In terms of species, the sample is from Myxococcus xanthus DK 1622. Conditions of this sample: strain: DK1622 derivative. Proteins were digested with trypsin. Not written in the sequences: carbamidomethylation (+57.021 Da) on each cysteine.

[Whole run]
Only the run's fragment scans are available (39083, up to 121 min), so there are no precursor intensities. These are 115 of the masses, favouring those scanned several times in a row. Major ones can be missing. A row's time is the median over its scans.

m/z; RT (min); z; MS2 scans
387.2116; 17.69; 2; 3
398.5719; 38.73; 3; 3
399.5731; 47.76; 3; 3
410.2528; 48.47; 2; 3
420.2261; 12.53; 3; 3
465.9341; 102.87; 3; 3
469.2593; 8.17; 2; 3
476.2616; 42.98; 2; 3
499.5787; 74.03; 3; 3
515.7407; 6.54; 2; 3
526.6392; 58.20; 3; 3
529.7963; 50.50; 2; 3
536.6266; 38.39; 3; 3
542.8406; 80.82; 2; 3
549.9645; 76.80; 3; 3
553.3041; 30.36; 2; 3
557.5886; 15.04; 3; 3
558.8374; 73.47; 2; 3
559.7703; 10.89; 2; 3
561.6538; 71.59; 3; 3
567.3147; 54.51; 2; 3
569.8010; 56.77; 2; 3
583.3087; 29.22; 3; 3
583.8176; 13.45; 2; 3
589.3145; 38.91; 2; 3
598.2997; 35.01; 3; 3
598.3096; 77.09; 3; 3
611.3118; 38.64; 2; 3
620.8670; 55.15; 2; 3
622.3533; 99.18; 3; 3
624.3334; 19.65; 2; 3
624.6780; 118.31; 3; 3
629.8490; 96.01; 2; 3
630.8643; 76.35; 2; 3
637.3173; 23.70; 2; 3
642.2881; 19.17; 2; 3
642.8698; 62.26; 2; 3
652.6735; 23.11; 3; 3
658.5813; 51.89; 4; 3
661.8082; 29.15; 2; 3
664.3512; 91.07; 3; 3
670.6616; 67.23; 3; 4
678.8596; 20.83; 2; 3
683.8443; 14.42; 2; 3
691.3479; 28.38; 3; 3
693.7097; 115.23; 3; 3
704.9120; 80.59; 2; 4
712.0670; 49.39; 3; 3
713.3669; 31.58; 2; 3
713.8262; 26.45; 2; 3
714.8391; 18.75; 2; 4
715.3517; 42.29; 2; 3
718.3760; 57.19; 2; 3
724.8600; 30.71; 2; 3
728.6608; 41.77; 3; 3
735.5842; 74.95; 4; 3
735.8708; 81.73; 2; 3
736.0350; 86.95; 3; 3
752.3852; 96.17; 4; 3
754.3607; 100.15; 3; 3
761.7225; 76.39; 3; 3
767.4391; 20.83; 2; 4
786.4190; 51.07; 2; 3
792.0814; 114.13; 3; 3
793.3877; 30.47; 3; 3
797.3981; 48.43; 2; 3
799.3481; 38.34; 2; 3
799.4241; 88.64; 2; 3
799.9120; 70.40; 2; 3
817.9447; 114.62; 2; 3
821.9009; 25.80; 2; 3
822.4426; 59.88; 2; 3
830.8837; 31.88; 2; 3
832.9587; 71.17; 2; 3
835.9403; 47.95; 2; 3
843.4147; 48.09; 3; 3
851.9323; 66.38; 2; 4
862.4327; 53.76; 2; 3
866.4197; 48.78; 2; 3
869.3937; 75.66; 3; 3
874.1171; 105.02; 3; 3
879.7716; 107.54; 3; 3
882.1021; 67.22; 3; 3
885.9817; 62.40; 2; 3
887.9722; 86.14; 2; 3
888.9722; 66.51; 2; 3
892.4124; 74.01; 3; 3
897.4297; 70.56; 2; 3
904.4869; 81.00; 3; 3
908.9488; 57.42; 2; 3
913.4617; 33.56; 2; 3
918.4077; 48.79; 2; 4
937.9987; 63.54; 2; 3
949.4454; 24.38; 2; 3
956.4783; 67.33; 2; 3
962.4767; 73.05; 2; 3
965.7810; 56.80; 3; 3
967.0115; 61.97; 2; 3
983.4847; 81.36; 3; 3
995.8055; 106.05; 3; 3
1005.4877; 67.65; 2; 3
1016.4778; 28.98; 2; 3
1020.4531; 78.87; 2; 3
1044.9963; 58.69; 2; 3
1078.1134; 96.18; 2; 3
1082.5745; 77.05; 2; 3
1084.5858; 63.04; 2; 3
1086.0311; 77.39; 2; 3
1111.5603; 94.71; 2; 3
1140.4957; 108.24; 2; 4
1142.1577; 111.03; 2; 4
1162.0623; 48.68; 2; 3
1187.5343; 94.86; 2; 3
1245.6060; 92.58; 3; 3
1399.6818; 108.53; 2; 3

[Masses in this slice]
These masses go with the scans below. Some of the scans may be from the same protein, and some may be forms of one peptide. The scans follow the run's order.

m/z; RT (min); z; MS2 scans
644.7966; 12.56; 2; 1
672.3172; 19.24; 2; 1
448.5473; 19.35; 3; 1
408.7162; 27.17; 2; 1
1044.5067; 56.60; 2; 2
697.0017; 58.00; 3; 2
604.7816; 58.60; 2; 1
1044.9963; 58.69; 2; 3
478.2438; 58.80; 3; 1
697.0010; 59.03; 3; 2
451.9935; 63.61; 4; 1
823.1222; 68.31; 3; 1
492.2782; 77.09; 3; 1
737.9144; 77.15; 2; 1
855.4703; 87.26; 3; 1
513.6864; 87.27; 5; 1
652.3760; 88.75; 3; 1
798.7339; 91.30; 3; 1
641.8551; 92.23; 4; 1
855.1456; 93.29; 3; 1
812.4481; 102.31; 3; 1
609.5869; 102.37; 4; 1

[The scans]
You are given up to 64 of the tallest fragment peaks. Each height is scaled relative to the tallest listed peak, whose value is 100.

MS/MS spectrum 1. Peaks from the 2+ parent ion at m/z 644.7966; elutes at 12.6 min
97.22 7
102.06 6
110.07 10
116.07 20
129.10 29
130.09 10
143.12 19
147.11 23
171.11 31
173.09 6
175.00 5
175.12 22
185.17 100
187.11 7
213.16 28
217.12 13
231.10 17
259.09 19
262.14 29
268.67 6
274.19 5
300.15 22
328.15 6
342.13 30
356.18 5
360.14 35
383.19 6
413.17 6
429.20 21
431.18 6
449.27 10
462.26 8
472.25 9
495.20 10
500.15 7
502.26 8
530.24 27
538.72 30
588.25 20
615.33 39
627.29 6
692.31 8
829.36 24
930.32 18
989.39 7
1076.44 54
Suggested sequence: IVSCHDDSLDK [firm]
Ion assignments:
110.07 Imm-H
129.10 y1-H2O
130.09 y1-NH3
147.11 y1
185.17 a2
187.11 internal VS
213.16 b2
262.14 y2
431.18 internal DDSL
462.26 y4
495.20 y8 2+
500.15 internal SCHD
538.72 y9 2+
588.25 y10 2+
692.31 y6
829.36 y7
989.39 y8
1076.44 y9

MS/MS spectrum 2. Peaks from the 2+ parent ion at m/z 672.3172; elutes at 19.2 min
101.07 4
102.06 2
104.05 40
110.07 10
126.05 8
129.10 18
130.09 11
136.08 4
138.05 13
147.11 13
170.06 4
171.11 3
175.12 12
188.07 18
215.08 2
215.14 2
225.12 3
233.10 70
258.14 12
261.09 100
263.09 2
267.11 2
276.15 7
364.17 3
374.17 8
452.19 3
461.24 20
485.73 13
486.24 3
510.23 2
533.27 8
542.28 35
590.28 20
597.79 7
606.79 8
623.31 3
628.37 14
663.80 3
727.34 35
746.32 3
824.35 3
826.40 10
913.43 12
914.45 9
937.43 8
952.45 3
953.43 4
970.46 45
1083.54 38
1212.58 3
Suggested sequence: MELGSVHEGQEK [firm]
Ion assignments:
101.07 Imm-Q
102.06 Imm-E
104.05 Imm-M
110.07 Imm-H
129.10 y1-H2O
130.09 y1-NH3
147.11 y1
171.11 internal LG
233.10 a2
258.14 y2-H2O
261.09 b2
267.11 internal HE
276.15 y2
364.17 y6 2+
374.17 b3
452.19 internal HEGQ
461.24 y4
485.73 y9 2+
533.27 y10-H2O 2+
542.28 y10 2+
590.28 y5
597.79 y11-H2O 2+
606.79 y11 2+
663.80 precursor-NH3 2+
727.34 y6
826.40 y7
913.43 y8
952.45 y9-H2O
953.43 y9-NH3
970.46 y9
1083.54 y10
1212.58 y11

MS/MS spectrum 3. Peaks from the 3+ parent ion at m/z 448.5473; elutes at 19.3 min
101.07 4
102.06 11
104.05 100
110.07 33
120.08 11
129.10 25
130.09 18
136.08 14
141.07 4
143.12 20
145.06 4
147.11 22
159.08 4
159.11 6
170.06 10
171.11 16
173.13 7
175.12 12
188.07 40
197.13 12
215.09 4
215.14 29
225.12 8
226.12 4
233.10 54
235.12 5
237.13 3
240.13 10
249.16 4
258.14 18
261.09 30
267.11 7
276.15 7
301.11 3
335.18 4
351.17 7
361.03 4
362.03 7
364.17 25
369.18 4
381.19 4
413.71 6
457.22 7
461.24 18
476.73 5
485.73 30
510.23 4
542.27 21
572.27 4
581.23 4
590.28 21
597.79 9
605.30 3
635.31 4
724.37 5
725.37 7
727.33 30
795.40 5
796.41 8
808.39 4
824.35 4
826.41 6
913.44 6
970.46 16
The same neutral mass as scan 2, in a different charge state and at about the same time. Recurring here: that scan's y5, y6, y6 2+, y7, y8, y9, y9 2+ and y10 2+.
Suggested sequence: MELGSVHEGQEK [firm]
Ion assignments:
101.07 Imm-Q
102.06 Imm-E
104.05 Imm-M
110.07 Imm-H
129.10 y1-H2O
130.09 y1-NH3
143.12 internal LG-CO
145.06 internal GS
147.11 y1
171.11 internal LG
233.10 a2
237.13 internal VH
258.14 y2-H2O
261.09 b2
267.11 internal HE
276.15 y2
364.17 y6 2+
381.19 internal GSVH
413.71 y7 2+
457.22 y8 2+
461.24 y4
476.73 y9-H2O 2+
485.73 y9 2+
542.27 y10 2+
572.27 y5-H2O
590.28 y5
597.79 y11-H2O 2+
727.33 y6
808.39 y7-H2O
826.41 y7
913.44 y8
970.46 y9

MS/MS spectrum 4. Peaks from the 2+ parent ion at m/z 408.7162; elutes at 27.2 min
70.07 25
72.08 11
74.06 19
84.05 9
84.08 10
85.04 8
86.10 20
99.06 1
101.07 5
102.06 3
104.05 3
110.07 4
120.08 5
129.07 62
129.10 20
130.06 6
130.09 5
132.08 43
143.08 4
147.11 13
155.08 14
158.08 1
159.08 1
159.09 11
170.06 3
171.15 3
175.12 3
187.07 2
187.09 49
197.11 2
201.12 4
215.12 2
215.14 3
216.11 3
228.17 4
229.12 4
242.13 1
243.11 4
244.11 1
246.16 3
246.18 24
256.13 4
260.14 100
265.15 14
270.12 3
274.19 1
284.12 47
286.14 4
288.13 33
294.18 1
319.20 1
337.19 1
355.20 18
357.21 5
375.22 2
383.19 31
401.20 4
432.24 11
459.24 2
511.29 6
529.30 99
Suggested sequence: TWPGEVK [firm]
Ion assignments:
70.07 Imm-P
72.08 Imm-V
74.06 a1
84.05 Imm-E-H2O
84.08 Imm-K-NH3
102.06 Imm-E
129.10 y1-H2O
130.09 y1-NH3
147.11 y1
155.08 internal PG
159.08 internal GE-CO
159.09 Imm-W
187.07 internal GE
201.12 internal EV-CO
228.17 y2-H2O
229.12 internal EV
246.18 y2
260.14 a2
265.15 y5 2+
270.12 b2-H2O
284.12 internal PGE
286.14 internal GEV
288.13 b2
357.21 y3-H2O
375.22 y3
383.19 internal PGEV
432.24 y4
511.29 y5-H2O
529.30 y5

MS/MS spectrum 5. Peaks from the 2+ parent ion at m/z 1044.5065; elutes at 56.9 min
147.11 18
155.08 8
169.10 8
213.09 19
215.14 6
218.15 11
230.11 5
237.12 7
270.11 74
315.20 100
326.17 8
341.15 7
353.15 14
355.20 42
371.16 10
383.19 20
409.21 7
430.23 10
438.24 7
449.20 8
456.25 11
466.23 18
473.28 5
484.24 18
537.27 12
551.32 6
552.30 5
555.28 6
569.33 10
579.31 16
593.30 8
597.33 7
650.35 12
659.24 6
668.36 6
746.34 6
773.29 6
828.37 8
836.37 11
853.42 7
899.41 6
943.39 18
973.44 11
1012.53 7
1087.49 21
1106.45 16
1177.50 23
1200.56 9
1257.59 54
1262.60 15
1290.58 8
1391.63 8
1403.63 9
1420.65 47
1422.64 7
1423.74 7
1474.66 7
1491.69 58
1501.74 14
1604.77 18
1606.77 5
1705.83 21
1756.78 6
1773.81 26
Suggested sequence: GPDITIAYGINHNEYDPAK [firm]
Ion assignments:
147.11 y1
155.08 b2
169.10 internal PA
213.09 internal PD
215.14 internal IT
218.15 y2
270.11 b3
315.20 y3
326.17 internal PDI
355.20 a4
383.19 b4
430.23 y4
456.25 a5
466.23 b5-H2O
484.24 b5
569.33 a6
579.31 b6-H2O
593.30 y5
597.33 b6
650.35 b7-H2O
668.36 b7
746.34 y13 2+
836.37 y7
853.42 y15 2+
973.44 y8
1087.49 y9
1200.56 y10
1257.59 y11
1403.63 y12-NH3
1420.65 y12
1474.66 y13-NH3
1491.69 y13
1604.77 y14
1705.83 y15
1756.78 b16-NH3
1773.81 b16

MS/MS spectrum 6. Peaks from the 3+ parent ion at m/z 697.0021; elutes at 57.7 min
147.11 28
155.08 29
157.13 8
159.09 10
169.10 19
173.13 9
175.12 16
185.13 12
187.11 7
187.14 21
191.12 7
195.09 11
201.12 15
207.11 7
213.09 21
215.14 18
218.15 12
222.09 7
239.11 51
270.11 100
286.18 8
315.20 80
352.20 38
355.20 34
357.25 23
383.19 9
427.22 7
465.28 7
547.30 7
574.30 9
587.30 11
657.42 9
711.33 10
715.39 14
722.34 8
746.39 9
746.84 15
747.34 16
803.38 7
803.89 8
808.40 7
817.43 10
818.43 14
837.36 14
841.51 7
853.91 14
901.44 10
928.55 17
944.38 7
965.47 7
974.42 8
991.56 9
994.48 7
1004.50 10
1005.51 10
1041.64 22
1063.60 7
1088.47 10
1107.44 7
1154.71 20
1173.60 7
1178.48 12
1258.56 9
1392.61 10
Relative to scan 5, the neutral mass is about 0.99 Da heavier. The peaks in common include that scan's b2, b3, b4, y1, y2 and y3. Shifted by that mass, divided by the ion's charge: scan 5's y7 to 837.36, y8 to 974.42, y9 to 1088.47, y11 to 1258.56, y13 2+ to 746.84.
Suggested sequence: GPDITIAYGINHN[Deamidated]EYDPAK [firm]
Ion assignments:
147.11 y1
155.08 b2
201.12 y2-NH3
218.15 y2
270.11 b3
286.18 internal TIA
315.20 y3
355.20 a4
383.19 b4
427.22 internal PDIT
711.33 y12 2+
722.34 y6
746.84 y13 2+
747.34 y13 2+ iso1
803.38 y14 2+
803.89 y14 2+ iso1
837.36 y7
853.91 y15 2+
901.44 y16-H2O 2+
974.42 y8
1088.47 y9
1258.56 y11

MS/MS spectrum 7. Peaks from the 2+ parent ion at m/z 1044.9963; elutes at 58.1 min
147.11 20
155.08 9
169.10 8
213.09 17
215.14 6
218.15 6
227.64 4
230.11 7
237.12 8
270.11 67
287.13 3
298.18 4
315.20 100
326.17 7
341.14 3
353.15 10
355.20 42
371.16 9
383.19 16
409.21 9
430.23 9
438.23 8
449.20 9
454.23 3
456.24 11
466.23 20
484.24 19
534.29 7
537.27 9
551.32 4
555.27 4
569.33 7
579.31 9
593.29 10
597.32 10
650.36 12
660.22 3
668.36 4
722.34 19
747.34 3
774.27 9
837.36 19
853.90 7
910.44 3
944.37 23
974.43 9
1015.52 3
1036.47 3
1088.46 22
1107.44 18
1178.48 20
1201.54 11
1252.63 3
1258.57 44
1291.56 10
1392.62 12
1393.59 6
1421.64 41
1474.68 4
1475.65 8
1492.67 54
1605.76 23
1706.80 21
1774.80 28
The same neutral mass as scan 6, at another charge and at about the same time. Shared peaks include that scan's y2, y3, y6, y7, y8, y9, y11 and y15 2+.
Suggested sequence: GPDITIAYGINHN[Deamidated]EYDPAK [firm]
Ion assignments:
147.11 y1
155.08 b2
169.10 internal PA
213.09 internal PD
215.14 internal IT
218.15 y2
270.11 b3
298.18 y3-NH3
315.20 y3
326.17 internal PDI
355.20 a4
383.19 b4
430.23 y4
456.24 a5
466.23 b5-H2O
484.24 b5
569.33 a6
579.31 b6-H2O
593.29 y5
597.32 b6
650.36 b7-H2O
668.36 b7
722.34 y6
837.36 y7
853.90 y15 2+
910.44 y16 2+
974.43 y8
1036.47 precursor-NH3 2+
1088.46 y9
1201.54 y10
1252.63 b12
1258.57 y11
1421.64 y12
1474.68 y13-H2O
1475.65 y13-NH3
1492.67 y13
1605.76 y14
1706.80 y15
1774.80 b16

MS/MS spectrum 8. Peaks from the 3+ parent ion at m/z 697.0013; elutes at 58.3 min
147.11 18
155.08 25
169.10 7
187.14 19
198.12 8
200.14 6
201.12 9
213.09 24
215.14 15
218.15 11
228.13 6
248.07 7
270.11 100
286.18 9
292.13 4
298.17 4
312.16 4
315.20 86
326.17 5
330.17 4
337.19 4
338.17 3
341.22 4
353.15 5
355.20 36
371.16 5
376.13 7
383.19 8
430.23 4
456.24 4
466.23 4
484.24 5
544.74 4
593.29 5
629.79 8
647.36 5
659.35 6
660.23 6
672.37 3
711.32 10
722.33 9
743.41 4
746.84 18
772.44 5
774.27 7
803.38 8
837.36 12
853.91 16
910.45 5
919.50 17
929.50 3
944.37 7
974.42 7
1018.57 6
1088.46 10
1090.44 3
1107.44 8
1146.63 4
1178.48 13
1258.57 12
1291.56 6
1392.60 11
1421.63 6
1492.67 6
Same precursor as scan 6. The peaks in common include scan 6's y7, y8, y9, y11, y12 2+, y13 2+, y14 2+ and y15 2+.
Suggested sequence: GPDITIAYGINHN[Deamidated]EYDPAK [firm]
Ion assignments:
147.11 y1
155.08 b2
169.10 internal PA
187.14 internal IT-CO
200.14 y2-H2O
201.12 y2-NH3
213.09 internal PD
215.14 internal IT
218.15 y2
228.13 internal IN
270.11 b3
286.18 internal TIA
292.13 internal AYG
298.17 y3-NH3
312.16 internal DIT-H2O
315.20 y3
326.17 internal PDI
330.17 internal DIT
355.20 a4
383.19 b4
430.23 y4
456.24 a5
466.23 b5-H2O
484.24 b5
544.74 y9 2+
593.29 y5
629.79 y11 2+
711.32 y12 2+
722.33 y6
746.84 y13 2+
803.38 y14 2+
837.36 y7
853.91 y15 2+
910.45 y16 2+
974.42 y8
1088.46 y9
1258.57 y11
1421.63 y12
1492.67 y13

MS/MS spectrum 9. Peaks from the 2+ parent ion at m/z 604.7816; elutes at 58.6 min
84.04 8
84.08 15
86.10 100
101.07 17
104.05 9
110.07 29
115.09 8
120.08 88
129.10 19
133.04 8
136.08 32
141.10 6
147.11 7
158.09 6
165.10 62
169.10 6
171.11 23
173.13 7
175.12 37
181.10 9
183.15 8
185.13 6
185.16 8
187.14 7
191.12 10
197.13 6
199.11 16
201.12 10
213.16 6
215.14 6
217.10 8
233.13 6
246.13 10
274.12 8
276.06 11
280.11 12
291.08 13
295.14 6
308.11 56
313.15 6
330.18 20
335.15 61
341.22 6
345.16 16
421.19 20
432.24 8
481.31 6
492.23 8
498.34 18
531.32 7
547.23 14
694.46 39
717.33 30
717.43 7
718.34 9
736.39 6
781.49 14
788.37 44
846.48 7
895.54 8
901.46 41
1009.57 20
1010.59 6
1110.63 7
Suggested sequence: FCLALGPDCR [firm]
Ion assignments:
86.10 Imm-L/I
120.08 Imm-F
133.04 Imm-C(cam)
158.09 y1-NH3
171.11 internal LG
175.12 y1
185.13 internal LA
246.13 internal CL-CO
274.12 internal CL
276.06 internal DC
280.11 a2
308.11 b2
335.15 y2
345.16 internal CLA
421.19 b3
492.23 b4
547.23 y4
788.37 y7
901.46 y8

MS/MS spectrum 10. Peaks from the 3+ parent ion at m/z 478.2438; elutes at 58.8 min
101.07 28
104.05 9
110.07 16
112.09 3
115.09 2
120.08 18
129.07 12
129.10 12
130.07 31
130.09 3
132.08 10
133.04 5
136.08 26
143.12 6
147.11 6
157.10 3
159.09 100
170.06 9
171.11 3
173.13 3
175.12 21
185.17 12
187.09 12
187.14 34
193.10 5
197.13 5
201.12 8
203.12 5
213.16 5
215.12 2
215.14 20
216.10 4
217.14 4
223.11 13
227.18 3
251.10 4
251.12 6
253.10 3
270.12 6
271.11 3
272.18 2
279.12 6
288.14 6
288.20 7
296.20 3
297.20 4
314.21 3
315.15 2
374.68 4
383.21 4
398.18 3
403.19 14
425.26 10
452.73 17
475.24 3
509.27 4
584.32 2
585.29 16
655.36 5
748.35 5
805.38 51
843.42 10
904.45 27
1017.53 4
Suggested sequence: GAWTLVGYCHLR [firm]
Ion assignments:
101.07 a2
110.07 Imm-H
112.09 Imm-R-NH3
129.07 b2
129.10 internal VG-CO
133.04 Imm-C(cam)
136.08 Imm-Y
157.10 internal VG
159.09 Imm-W
175.12 y1
185.17 internal LV-CO
187.14 internal TL-CO
197.13 internal TL-H2O
213.16 internal LV
215.14 internal TL
270.12 internal WT-H2O
288.14 internal WT
288.20 y2
296.20 internal TLV-H2O
314.21 internal TLV
315.15 b3
374.68 y5 2+
398.18 b4-H2O
403.19 y6 2+
425.26 y3
452.73 y7 2+
509.27 y8 2+
585.29 y4
748.35 y5
805.38 y6
904.45 y7
1017.53 y8

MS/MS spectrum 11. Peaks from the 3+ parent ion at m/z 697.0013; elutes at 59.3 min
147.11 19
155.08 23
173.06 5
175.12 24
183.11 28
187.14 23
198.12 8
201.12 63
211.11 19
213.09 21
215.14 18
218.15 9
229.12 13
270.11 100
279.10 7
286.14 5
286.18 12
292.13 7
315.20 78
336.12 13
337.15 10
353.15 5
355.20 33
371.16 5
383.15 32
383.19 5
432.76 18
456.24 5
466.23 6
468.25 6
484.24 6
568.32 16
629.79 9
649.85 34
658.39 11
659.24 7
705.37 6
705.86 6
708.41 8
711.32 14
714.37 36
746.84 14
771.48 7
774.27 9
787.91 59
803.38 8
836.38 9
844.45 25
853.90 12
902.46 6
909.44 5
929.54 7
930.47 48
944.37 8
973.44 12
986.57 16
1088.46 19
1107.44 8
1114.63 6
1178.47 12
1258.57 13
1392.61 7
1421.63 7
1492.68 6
The same precursor as scan 8. A modification may sit on another residue here, which would move the fragments between the two sites. The peaks in common include that scan's y11, y11 2+, y12, y12 2+, y13, y13 2+, y14 2+ and y15 2+.
Suggested sequence: GPDITIAYGIN[Deamidated]HNEYDPAK [firm]
Ion assignments:
147.11 y1
155.08 b2
201.12 y2-NH3
218.15 y2
270.11 b3
286.14 internal GIN[Deamidated]
286.18 internal TIA
292.13 internal AYG
315.20 y3
355.20 a4
383.19 b4
456.24 a5
466.23 b5-H2O
484.24 b5
629.79 y11 2+
711.32 y12 2+
746.84 y13 2+
803.38 y14 2+
836.38 y7
853.90 y15 2+
973.44 y8
1088.46 y9
1258.57 y11
1421.63 y12
1492.68 y13

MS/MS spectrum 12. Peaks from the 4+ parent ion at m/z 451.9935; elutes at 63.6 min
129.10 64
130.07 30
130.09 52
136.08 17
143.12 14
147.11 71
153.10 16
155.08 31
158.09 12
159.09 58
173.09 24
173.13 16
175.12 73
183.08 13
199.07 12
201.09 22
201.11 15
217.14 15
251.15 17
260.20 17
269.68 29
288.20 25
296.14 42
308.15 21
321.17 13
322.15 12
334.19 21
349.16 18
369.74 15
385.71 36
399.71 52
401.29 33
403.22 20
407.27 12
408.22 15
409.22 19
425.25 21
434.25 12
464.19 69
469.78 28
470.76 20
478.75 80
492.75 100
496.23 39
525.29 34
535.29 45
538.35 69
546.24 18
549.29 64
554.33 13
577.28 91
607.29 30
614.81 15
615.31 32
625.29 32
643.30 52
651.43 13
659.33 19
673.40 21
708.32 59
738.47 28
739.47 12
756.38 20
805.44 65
Suggested sequence: ASHLSELEAESIHILR [firm]
Ion assignments:
158.09 y1-NH3
175.12 y1
269.68 y4 2+
288.20 y2
296.14 b3
369.74 y6 2+
401.29 y3
409.22 b4
425.25 y7-H2O 2+
434.25 y7 2+
469.78 y8 2+
525.29 y9-H2O 2+
538.35 y4
607.29 b6-H2O
625.29 b6
651.43 y5

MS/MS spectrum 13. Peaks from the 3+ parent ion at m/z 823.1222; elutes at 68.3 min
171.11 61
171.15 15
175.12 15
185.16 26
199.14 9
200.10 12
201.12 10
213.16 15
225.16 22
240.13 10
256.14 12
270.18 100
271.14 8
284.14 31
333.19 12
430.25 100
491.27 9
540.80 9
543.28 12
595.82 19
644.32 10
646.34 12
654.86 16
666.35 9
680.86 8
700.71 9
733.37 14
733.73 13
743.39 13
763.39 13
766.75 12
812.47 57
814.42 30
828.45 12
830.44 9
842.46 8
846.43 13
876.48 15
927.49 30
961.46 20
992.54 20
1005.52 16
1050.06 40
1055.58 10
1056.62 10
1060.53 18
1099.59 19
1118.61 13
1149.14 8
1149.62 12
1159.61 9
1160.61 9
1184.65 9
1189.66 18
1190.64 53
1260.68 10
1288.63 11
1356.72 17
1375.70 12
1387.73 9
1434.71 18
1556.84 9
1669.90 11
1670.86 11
Suggested sequence: GIVVDGKEITVTAEKDPTALPWK [firm]
Ion assignments:
171.11 b2
171.15 internal VV-CO
185.16 internal IV-CO
199.14 internal VV
201.12 internal TV
213.16 internal IV
256.14 internal PW-CO
270.18 b3
284.14 internal PW
333.19 y2
430.25 y3
812.47 y7
828.45 b16 2+
927.49 y8
992.54 y18 2+
1050.06 y19 2+
1055.58 y9
1099.59 y20 2+
1149.14 y21 2+
1184.65 y10
1356.72 y12
1556.84 y14
1669.90 y15

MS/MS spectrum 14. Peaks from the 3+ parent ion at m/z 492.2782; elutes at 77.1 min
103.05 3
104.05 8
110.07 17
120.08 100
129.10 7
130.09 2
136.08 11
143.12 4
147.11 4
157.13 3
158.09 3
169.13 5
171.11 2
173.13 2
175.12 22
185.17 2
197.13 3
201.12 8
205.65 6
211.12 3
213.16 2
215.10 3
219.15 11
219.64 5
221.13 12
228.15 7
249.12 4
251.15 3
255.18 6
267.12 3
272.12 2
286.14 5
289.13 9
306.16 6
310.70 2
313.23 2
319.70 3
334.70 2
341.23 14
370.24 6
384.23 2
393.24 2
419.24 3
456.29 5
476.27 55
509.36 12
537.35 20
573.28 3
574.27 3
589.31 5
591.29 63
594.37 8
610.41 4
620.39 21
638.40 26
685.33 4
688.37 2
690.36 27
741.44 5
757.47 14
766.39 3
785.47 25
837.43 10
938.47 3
Suggested sequence: ARLPVTFVDGLMR [firm]
Ion assignments:
104.05 Imm-M
120.08 Imm-F
143.12 internal GL-CO
158.09 y1-NH3
169.13 internal PV-CO
171.11 internal GL
173.13 internal VT-CO
175.12 y1
197.13 internal PV
201.12 internal VT
211.12 b2-NH3
215.10 internal VD
219.64 b4 2+
221.13 internal TF-CO
228.15 b2
249.12 internal TF
272.12 internal VDG
286.14 internal DGL
289.13 y2-NH3
306.16 y2
310.70 b6-H2O 2+
313.23 a3
319.70 b6 2+
341.23 b3
384.23 b7-H2O 2+
393.24 b7 2+
419.24 y3
476.27 y4
509.36 a5
537.35 b5
573.28 y5-H2O
574.27 y5-NH3
591.29 y5
610.41 a6
620.39 b6-H2O
638.40 b6
690.36 y6
757.47 a7
785.47 b7
837.43 y7
938.47 y8

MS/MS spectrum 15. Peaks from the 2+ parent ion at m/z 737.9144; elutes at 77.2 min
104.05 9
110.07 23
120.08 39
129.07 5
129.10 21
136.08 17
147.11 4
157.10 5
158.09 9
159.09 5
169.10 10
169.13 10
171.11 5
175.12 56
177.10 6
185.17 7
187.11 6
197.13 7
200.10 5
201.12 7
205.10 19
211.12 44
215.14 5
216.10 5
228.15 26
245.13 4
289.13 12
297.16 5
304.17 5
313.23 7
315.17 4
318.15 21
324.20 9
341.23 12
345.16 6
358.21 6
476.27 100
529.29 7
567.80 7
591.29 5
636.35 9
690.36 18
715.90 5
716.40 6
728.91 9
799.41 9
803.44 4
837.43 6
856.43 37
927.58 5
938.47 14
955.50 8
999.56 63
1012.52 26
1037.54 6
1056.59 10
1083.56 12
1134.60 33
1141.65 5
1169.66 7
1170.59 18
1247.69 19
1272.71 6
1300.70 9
The same neutral mass as scan 14, at another charge and at about the same time. The peaks in common include scan 14's b2, b3, y1, y4, y5, y6, y7 and y8.
Suggested sequence: ARLPVTFVDGLMR [firm]
Ion assignments:
104.05 Imm-M
120.08 Imm-F
158.09 y1-NH3
169.13 internal PV-CO
171.11 internal GL
175.12 y1
197.13 internal PV
201.12 internal VT
211.12 b2-NH3
228.15 b2
289.13 y2-NH3
313.23 a3
324.20 b3-NH3
341.23 b3
476.27 y4
567.80 y10 2+
591.29 y5
690.36 y6
728.91 precursor-H2O 2+
837.43 y7
938.47 y8
999.56 b9
1037.54 y9
1056.59 b10
1134.60 y10
1169.66 b11
1247.69 y11
1272.71 a12
1300.70 b12
Another precursor seems to contribute: FGVSAGVGYSFGAVR, charge 2, m/z 737.38; its peaks: b2 205.10, b3 304.17, y6 636.35, y7 799.41, y8 856.43, y9 955.50, y10 1012.52, y11 1083.56, y12 1170.59

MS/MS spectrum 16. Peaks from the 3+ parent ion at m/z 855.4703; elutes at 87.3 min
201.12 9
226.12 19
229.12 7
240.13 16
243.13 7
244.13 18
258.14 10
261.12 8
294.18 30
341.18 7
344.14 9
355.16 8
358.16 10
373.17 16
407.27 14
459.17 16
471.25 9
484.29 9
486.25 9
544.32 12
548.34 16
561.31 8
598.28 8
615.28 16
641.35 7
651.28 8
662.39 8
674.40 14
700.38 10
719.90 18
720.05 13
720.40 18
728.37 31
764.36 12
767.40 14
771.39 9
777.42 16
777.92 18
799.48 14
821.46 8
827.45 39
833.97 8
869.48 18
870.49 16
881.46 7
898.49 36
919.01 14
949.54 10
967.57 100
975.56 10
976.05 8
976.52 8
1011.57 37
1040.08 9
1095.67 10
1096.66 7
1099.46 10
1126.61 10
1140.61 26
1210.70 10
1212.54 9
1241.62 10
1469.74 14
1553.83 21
Suggested sequence: KEDLEIVAIN[Deamidated]DLDKPAALAHLFK [firm]
Ion assignments:
201.12 internal DL-CO
229.12 internal DL
240.13 b2-H2O
243.13 internal LE
244.13 internal DK
258.14 b2
294.18 y2
341.18 internal DKP
344.14 internal IN[Deamidated]D
355.16 b3-H2O
358.16 internal EDL
373.17 b3
407.27 y3
459.17 internal N[Deamidated]DLD
471.25 internal DLEI
484.29 y9 2+
486.25 b4
544.32 y4
548.34 y10 2+
561.31 internal PAALAH
598.28 b5-NH3
662.39 y12 2+
719.90 y13 2+
728.37 b6
777.42 y14 2+
777.92 y14 2+ iso1
799.48 y7
827.45 b7
833.97 y15 2+
869.48 y16 2+
870.49 a8
881.46 b8-NH3
898.49 b8
919.01 y17 2+
967.57 y9
975.56 y18 2+
1011.57 b9
1040.08 y19 2+
1095.67 y10
1126.61 b10
1210.70 y11
1241.62 b11
1469.74 b13
1553.83 y14

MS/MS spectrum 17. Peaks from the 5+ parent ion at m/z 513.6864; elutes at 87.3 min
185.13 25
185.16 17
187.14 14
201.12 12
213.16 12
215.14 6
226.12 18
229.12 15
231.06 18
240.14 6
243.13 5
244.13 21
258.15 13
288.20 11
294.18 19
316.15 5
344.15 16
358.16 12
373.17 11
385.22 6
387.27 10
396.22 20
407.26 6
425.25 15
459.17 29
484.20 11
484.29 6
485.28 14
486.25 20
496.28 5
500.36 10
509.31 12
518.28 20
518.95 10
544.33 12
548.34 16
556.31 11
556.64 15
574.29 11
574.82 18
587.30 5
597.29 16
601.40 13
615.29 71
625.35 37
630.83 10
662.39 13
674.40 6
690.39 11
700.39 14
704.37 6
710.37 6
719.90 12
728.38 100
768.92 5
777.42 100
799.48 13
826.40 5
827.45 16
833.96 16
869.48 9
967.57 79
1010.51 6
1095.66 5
The same neutral mass as scan 16, in a different charge state and at about the same time. Recurring here: scan 16's y9 2+, y10, y10 2+, y12 2+, y13 2+, y14 2+, y15 2+ and y16 2+.
Suggested sequence: KEDLEIVAIN[Deamidated]DLDKPAALAHLFK [firm]
Ion assignments:
185.13 internal AI
185.16 internal IV-CO
201.12 internal DL-CO
213.16 internal IV
215.14 internal LE-CO
229.12 internal DL
231.06 internal N[Deamidated]D
240.14 b2-H2O
243.13 internal LE
244.13 internal DK
258.15 b2
294.18 y2
344.15 internal IN[Deamidated]D
358.16 internal EDL
373.17 b3
407.26 y3
459.17 internal N[Deamidated]DLD
484.29 y9 2+
486.25 b4
544.33 y4
548.34 y10 2+
556.31 y15 3+
556.64 y15 3+ iso1
587.30 a5
597.29 b5-H2O
615.29 b5
662.39 y12 2+
700.39 a6
710.37 b6-H2O
719.90 y13 2+
728.38 b6
768.92 y14-NH3 2+
777.42 y14 2+
799.48 y7
827.45 b7
833.96 y15 2+
869.48 y16 2+
967.57 y9
1095.66 y10

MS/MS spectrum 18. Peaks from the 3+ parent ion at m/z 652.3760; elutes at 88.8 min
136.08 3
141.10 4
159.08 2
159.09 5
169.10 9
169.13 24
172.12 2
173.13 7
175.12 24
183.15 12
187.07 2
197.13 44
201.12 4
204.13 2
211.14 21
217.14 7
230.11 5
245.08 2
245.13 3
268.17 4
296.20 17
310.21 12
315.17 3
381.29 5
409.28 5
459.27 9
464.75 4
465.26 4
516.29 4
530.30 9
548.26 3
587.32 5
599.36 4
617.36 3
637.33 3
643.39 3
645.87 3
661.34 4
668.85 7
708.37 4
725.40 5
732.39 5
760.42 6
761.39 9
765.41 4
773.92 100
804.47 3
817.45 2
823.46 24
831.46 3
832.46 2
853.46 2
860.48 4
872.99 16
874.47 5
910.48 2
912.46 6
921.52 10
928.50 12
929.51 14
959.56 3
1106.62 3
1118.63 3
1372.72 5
Suggested sequence: IPVVPLYFAAERPVIDR [firm]
Ion assignments:
136.08 Imm-Y
169.13 internal PV-CO
175.12 y1
183.15 a2
197.13 internal PV
211.14 b2
296.20 internal PVV
310.21 b3
381.29 a4
409.28 b4
587.32 y10 2+
599.36 y5
668.85 y11 2+
725.40 y12 2+
765.41 y13-NH3 2+
773.92 y13 2+
823.46 y14 2+
872.99 y15 2+
921.52 y16 2+

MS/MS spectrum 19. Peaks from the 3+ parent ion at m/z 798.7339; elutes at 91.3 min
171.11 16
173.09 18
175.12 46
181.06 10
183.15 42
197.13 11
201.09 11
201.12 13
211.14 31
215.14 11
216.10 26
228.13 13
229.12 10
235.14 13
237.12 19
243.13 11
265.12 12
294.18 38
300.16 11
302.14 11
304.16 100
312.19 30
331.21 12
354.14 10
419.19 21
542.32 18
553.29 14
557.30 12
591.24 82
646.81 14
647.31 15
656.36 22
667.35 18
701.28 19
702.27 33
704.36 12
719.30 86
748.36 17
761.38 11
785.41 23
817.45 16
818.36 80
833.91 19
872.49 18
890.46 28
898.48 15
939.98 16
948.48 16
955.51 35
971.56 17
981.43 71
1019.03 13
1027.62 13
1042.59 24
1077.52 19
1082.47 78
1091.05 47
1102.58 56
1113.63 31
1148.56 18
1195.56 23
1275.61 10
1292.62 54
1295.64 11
Suggested sequence: DKAELVELGFPLTYVQGDDER [firm]
Ion assignments:
171.11 internal LG
173.09 internal AE-CO
175.12 y1
183.15 internal PL-CO
197.13 internal LT-H2O
201.09 internal AE
201.12 internal VE-CO
211.14 internal PL
215.14 internal LT
228.13 internal VQ
229.12 internal VE
237.12 internal TY-CO
243.13 internal EL
265.12 internal TY
294.18 internal PLT-H2O
300.16 internal ELG
304.16 y2
312.19 internal PLT
419.19 y3
557.30 b5
591.24 y5
646.81 y11 2+
647.31 y11 2+ iso1
656.36 b6
701.28 y6-H2O
702.27 y6-NH3
719.30 y6
785.41 b7
818.36 y7
898.48 b8
955.51 b9
981.43 y8
1082.47 y9
1102.58 b10
1195.56 y10
1292.62 y11

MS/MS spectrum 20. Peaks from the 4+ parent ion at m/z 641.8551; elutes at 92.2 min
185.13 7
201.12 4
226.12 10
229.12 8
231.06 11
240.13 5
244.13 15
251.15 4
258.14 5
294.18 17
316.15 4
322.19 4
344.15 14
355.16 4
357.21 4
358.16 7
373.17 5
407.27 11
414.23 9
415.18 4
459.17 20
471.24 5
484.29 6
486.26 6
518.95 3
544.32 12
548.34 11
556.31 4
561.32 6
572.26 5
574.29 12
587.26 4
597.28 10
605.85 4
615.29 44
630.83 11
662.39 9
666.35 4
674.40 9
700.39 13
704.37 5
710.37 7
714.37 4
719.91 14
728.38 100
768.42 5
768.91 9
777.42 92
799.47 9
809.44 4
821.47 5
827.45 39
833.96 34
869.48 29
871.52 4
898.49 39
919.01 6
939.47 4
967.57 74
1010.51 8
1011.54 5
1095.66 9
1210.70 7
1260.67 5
The same neutral mass as scan 16, in a different charge state, but 5 min later. Recurring here: scan 16's y10 2+, y11, y12 2+, y13 2+, y14 2+, y15 2+, y16 2+ and y17 2+.
Suggested sequence: KEDLEIVAIN[Deamidated]DLDKPAALAHLFK [firm]
Ion assignments:
185.13 internal AI
201.12 internal DL-CO
229.12 internal DL
231.06 internal N[Deamidated]D
240.13 b2-H2O
244.13 internal DK
251.15 internal HL
258.14 b2
294.18 y2
322.19 internal LAH
344.15 internal IN[Deamidated]D
355.16 b3-H2O
357.21 internal LDK
358.16 internal EDL
373.17 b3
407.27 y3
414.23 b7 2+
415.18 internal AIN[Deamidated]D
459.17 internal N[Deamidated]DLD
471.24 internal DLEI
484.29 y9 2+
486.26 b4
544.32 y4
548.34 y10 2+
556.31 y15 3+
561.32 internal PAALAH
597.28 b5-H2O
605.85 y11 2+
615.29 b5
662.39 y12 2+
700.39 a6
710.37 b6-H2O
719.91 y13 2+
728.38 b6
768.42 y14-H2O 2+
768.91 y14-NH3 2+
777.42 y14 2+
809.44 b7-H2O
827.45 b7
833.96 y15 2+
869.48 y16 2+
898.49 b8
919.01 y17 2+
967.57 y9
1095.66 y10
1210.70 y11

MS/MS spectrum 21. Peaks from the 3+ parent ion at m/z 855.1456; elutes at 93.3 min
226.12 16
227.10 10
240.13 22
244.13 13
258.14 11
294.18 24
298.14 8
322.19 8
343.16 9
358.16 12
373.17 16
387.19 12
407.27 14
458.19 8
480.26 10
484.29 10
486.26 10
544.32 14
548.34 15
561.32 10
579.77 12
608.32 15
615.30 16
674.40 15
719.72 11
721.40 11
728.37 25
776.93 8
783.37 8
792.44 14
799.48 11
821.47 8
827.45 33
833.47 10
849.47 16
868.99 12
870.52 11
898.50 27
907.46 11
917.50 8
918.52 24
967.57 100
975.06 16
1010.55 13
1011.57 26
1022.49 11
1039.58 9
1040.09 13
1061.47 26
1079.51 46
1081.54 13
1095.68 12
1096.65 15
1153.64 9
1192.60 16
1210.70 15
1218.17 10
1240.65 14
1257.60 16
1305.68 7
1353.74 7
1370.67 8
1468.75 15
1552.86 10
Compared with scan 16, the neutral mass is about 0.97 Da lighter. Shared peaks include that scan's y3, y4, y7, y9, y9 2+, y10, y10 2+ and y11. Shifted by that mass, divided by the ion's charge: that scan's b11 to 1240.65, b13 to 1468.75, y14 to 1552.86, y14 2+ to 776.93, y15 2+ to 833.47.
Suggested sequence: KEDLEIVAINDLDKPAALAHLFK [firm]
Ion assignments:
240.13 b2-H2O
244.13 internal DK
258.14 b2
294.18 y2
322.19 internal LAH
343.16 internal IND
358.16 internal EDL
373.17 b3
407.27 y3
458.19 internal NDLD
484.29 y9 2+
486.26 b4
544.32 y4
548.34 y10 2+
561.32 internal PAALAH
615.30 b5
728.37 b6
776.93 y14 2+
799.48 y7
827.45 b7
833.47 y15 2+
849.47 precursor-NH3 3+
868.99 y16 2+
870.52 y8
898.50 b8
918.52 y17 2+
967.57 y9
975.06 y18 2+
1010.55 b19 2+
1011.57 b9
1039.58 y19 2+
1040.09 y19 2+ iso1
1095.68 y10
1153.64 y21 2+
1210.70 y11
1218.17 y22 2+
1240.65 b11
1353.74 b12
1468.75 b13
1552.86 y14

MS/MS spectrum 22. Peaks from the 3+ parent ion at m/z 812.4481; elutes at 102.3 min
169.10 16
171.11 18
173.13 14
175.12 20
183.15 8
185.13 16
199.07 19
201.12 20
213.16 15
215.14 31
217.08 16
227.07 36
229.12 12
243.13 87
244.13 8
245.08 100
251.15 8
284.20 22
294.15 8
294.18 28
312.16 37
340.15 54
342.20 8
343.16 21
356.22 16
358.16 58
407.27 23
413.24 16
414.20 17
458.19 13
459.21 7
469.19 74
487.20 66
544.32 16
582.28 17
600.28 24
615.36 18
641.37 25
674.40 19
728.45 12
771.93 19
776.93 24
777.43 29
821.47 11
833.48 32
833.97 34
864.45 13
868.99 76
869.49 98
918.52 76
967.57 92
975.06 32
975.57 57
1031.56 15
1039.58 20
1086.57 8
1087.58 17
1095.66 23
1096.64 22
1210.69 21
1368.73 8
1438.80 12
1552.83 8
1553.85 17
Relative to scan 21, this peptide measures about 128.09 Da lighter. Shared peaks include that scan's y9, y10, y11, y14 2+, y16 2+, y17 2+, y18 2+ and y19 2+. Shifted by that mass: that scan's b3 to 245.08 (b2 here), b4 to 358.16 (b3 here), b5 to 487.20 (b4 here).
Suggested sequence: EDLEIVAINDLDKPAALAHLFK [firm]
Ion assignments:
169.10 internal PA
171.11 internal VA
185.13 internal AI
201.12 internal DL-CO
213.16 internal IV
215.14 internal LE-CO
217.08 a2
227.07 b2-H2O
229.12 internal DL
243.13 internal LE
245.08 b2
251.15 internal HL
284.20 internal IVA
294.18 y2
340.15 b3-H2O
342.20 internal EIV
343.16 internal IND
356.22 internal LEI
358.16 b3
407.27 y3
413.24 internal EIVA
414.20 internal AIND
458.19 internal NDLD
459.21 a4
469.19 b4-H2O
487.20 b4
544.32 y4
582.28 b5-H2O
615.36 y5
728.45 y6
776.93 y14 2+
777.43 y14 2+ iso1
868.99 y16 2+
869.49 y16 2+ iso1
918.52 y17 2+
967.57 y9
975.06 y18 2+
975.57 y18 2+ iso1
1039.58 y19 2+
1095.66 y10
1210.69 y11
1438.80 y13

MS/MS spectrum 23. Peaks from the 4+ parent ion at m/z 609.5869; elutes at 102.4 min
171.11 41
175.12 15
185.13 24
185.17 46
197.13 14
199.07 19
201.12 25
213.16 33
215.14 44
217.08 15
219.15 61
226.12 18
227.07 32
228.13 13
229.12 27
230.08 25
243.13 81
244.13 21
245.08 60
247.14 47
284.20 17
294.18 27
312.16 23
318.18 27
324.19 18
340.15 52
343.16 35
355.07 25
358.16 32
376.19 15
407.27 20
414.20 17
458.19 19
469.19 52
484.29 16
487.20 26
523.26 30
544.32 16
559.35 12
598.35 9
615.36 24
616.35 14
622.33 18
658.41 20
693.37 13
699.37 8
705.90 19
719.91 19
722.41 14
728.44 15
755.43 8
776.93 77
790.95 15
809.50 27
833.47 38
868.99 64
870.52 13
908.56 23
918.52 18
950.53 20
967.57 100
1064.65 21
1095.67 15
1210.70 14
The same neutral mass as scan 22, at another charge and at about the same time. Shared peaks include that scan's y5, y6, y9, y10, y11, y14 2+, y16 2+ and y17 2+.
Suggested sequence: EDLEIVAINDLDKPAALAHLFK [firm]
Ion assignments:
171.11 internal VA
185.13 internal AI
185.17 internal IV-CO
201.12 internal DL-CO
213.16 internal IV
215.14 internal LE-CO
217.08 a2
227.07 b2-H2O
228.13 internal IN
229.12 internal DL
230.08 internal ND
243.13 internal LE
244.13 internal DK
245.08 b2
284.20 internal IVA
294.18 y2
340.15 b3-H2O
343.16 internal IND
358.16 b3
407.27 y3
414.20 internal AIND
458.19 internal NDLD
469.19 b4-H2O
484.29 y9 2+
487.20 b4
544.32 y4
615.36 y5
719.91 y13 2+
728.44 y6
776.93 y14 2+
833.47 y15 2+
868.99 y16 2+
870.52 y8
918.52 y17 2+
967.57 y9
1095.67 y10
1210.70 y11
Another precursor seems to contribute: VPQVGVAAIDWAVFGSGR, charge 3, m/z 610.33; its peaks: y1 175.12, b2 197.13, y4 376.19, y5 523.26, y6 622.33, y7 693.37, b10 950.53

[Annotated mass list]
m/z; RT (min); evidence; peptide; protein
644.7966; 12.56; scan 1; IVSCHDDSLDK; Uncharacterized protein (Q1DCK7)
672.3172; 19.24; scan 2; MELGSVHEGQEK; Uncharacterized protein (Q1DCK7)
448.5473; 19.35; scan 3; MELGSVHEGQEK; Uncharacterized protein (Q1DCK7)
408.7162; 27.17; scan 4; TWPGEVK; gapA
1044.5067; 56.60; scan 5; GPDITIAYGINHNEYDPAK; gapA
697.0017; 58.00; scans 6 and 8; GPDITIAYGINHN[Deamidated]EYDPAK; gapA
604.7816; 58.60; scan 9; FCLALGPDCR; Uncharacterized protein (Q1DCK7)
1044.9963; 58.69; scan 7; GPDITIAYGINHN[Deamidated]EYDPAK; gapA
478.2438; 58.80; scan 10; GAWTLVGYCHLR; Uncharacterized protein (Q1DCK7)
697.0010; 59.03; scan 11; GPDITIAYGIN[Deamidated]HNEYDPAK; gapA
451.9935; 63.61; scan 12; ASHLSELEAESIHILR; cysD
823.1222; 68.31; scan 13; GIVVDGKEITVTAEKDPTALPWK; gapA
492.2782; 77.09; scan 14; ARLPVTFVDGLMR; Uncharacterized protein (Q1DCK7)
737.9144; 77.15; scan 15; ARLPVTFVDGLMR; Uncharacterized protein (Q1DCK7)
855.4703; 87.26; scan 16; KEDLEIVAIN[Deamidated]DLDKPAALAHLFK; gapA
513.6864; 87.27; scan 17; KEDLEIVAIN[Deamidated]DLDKPAALAHLFK; gapA
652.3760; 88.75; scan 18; IPVVPLYFAAERPVIDR; cysD
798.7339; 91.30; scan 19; DKAELVELGFPLTYVQGDDER; Uncharacterized protein (Q1DCK7)
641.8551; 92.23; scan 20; KEDLEIVAIN[Deamidated]DLDKPAALAHLFK; gapA
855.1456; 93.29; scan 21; KEDLEIVAINDLDKPAALAHLFK; gapA
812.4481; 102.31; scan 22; EDLEIVAINDLDKPAALAHLFK; gapA
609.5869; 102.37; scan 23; EDLEIVAINDLDKPAALAHLFK; gapA

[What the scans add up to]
- Scans 1, 2, 3, 9, 10, 14, 15 and 19: 6 peptides of Uncharacterized protein (MXAN_1359, Q1DCK7). These scans cover residues 48-68, 135-146, 192-203, 287-309 and 327-337 of its 340 residues.
- Scans 4, 5, 6, 7, 8, 11, 13, 16, 17, 20, 21, 22 and 23: 5 peptides of Glyceraldehyde-3-phosphate dehydrogenase (gapA, Q1D8J1). These scans cover residues 25-47, 54-60, 65-87 and 126-144 of its 336 residues.
- Scans 12 and 18: 2 peptides of Sulfate adenylyltransferase subunit 2 (cysD, Q1D9W6). These scans cover residues 9-24 and 206-222 of its 305 residues.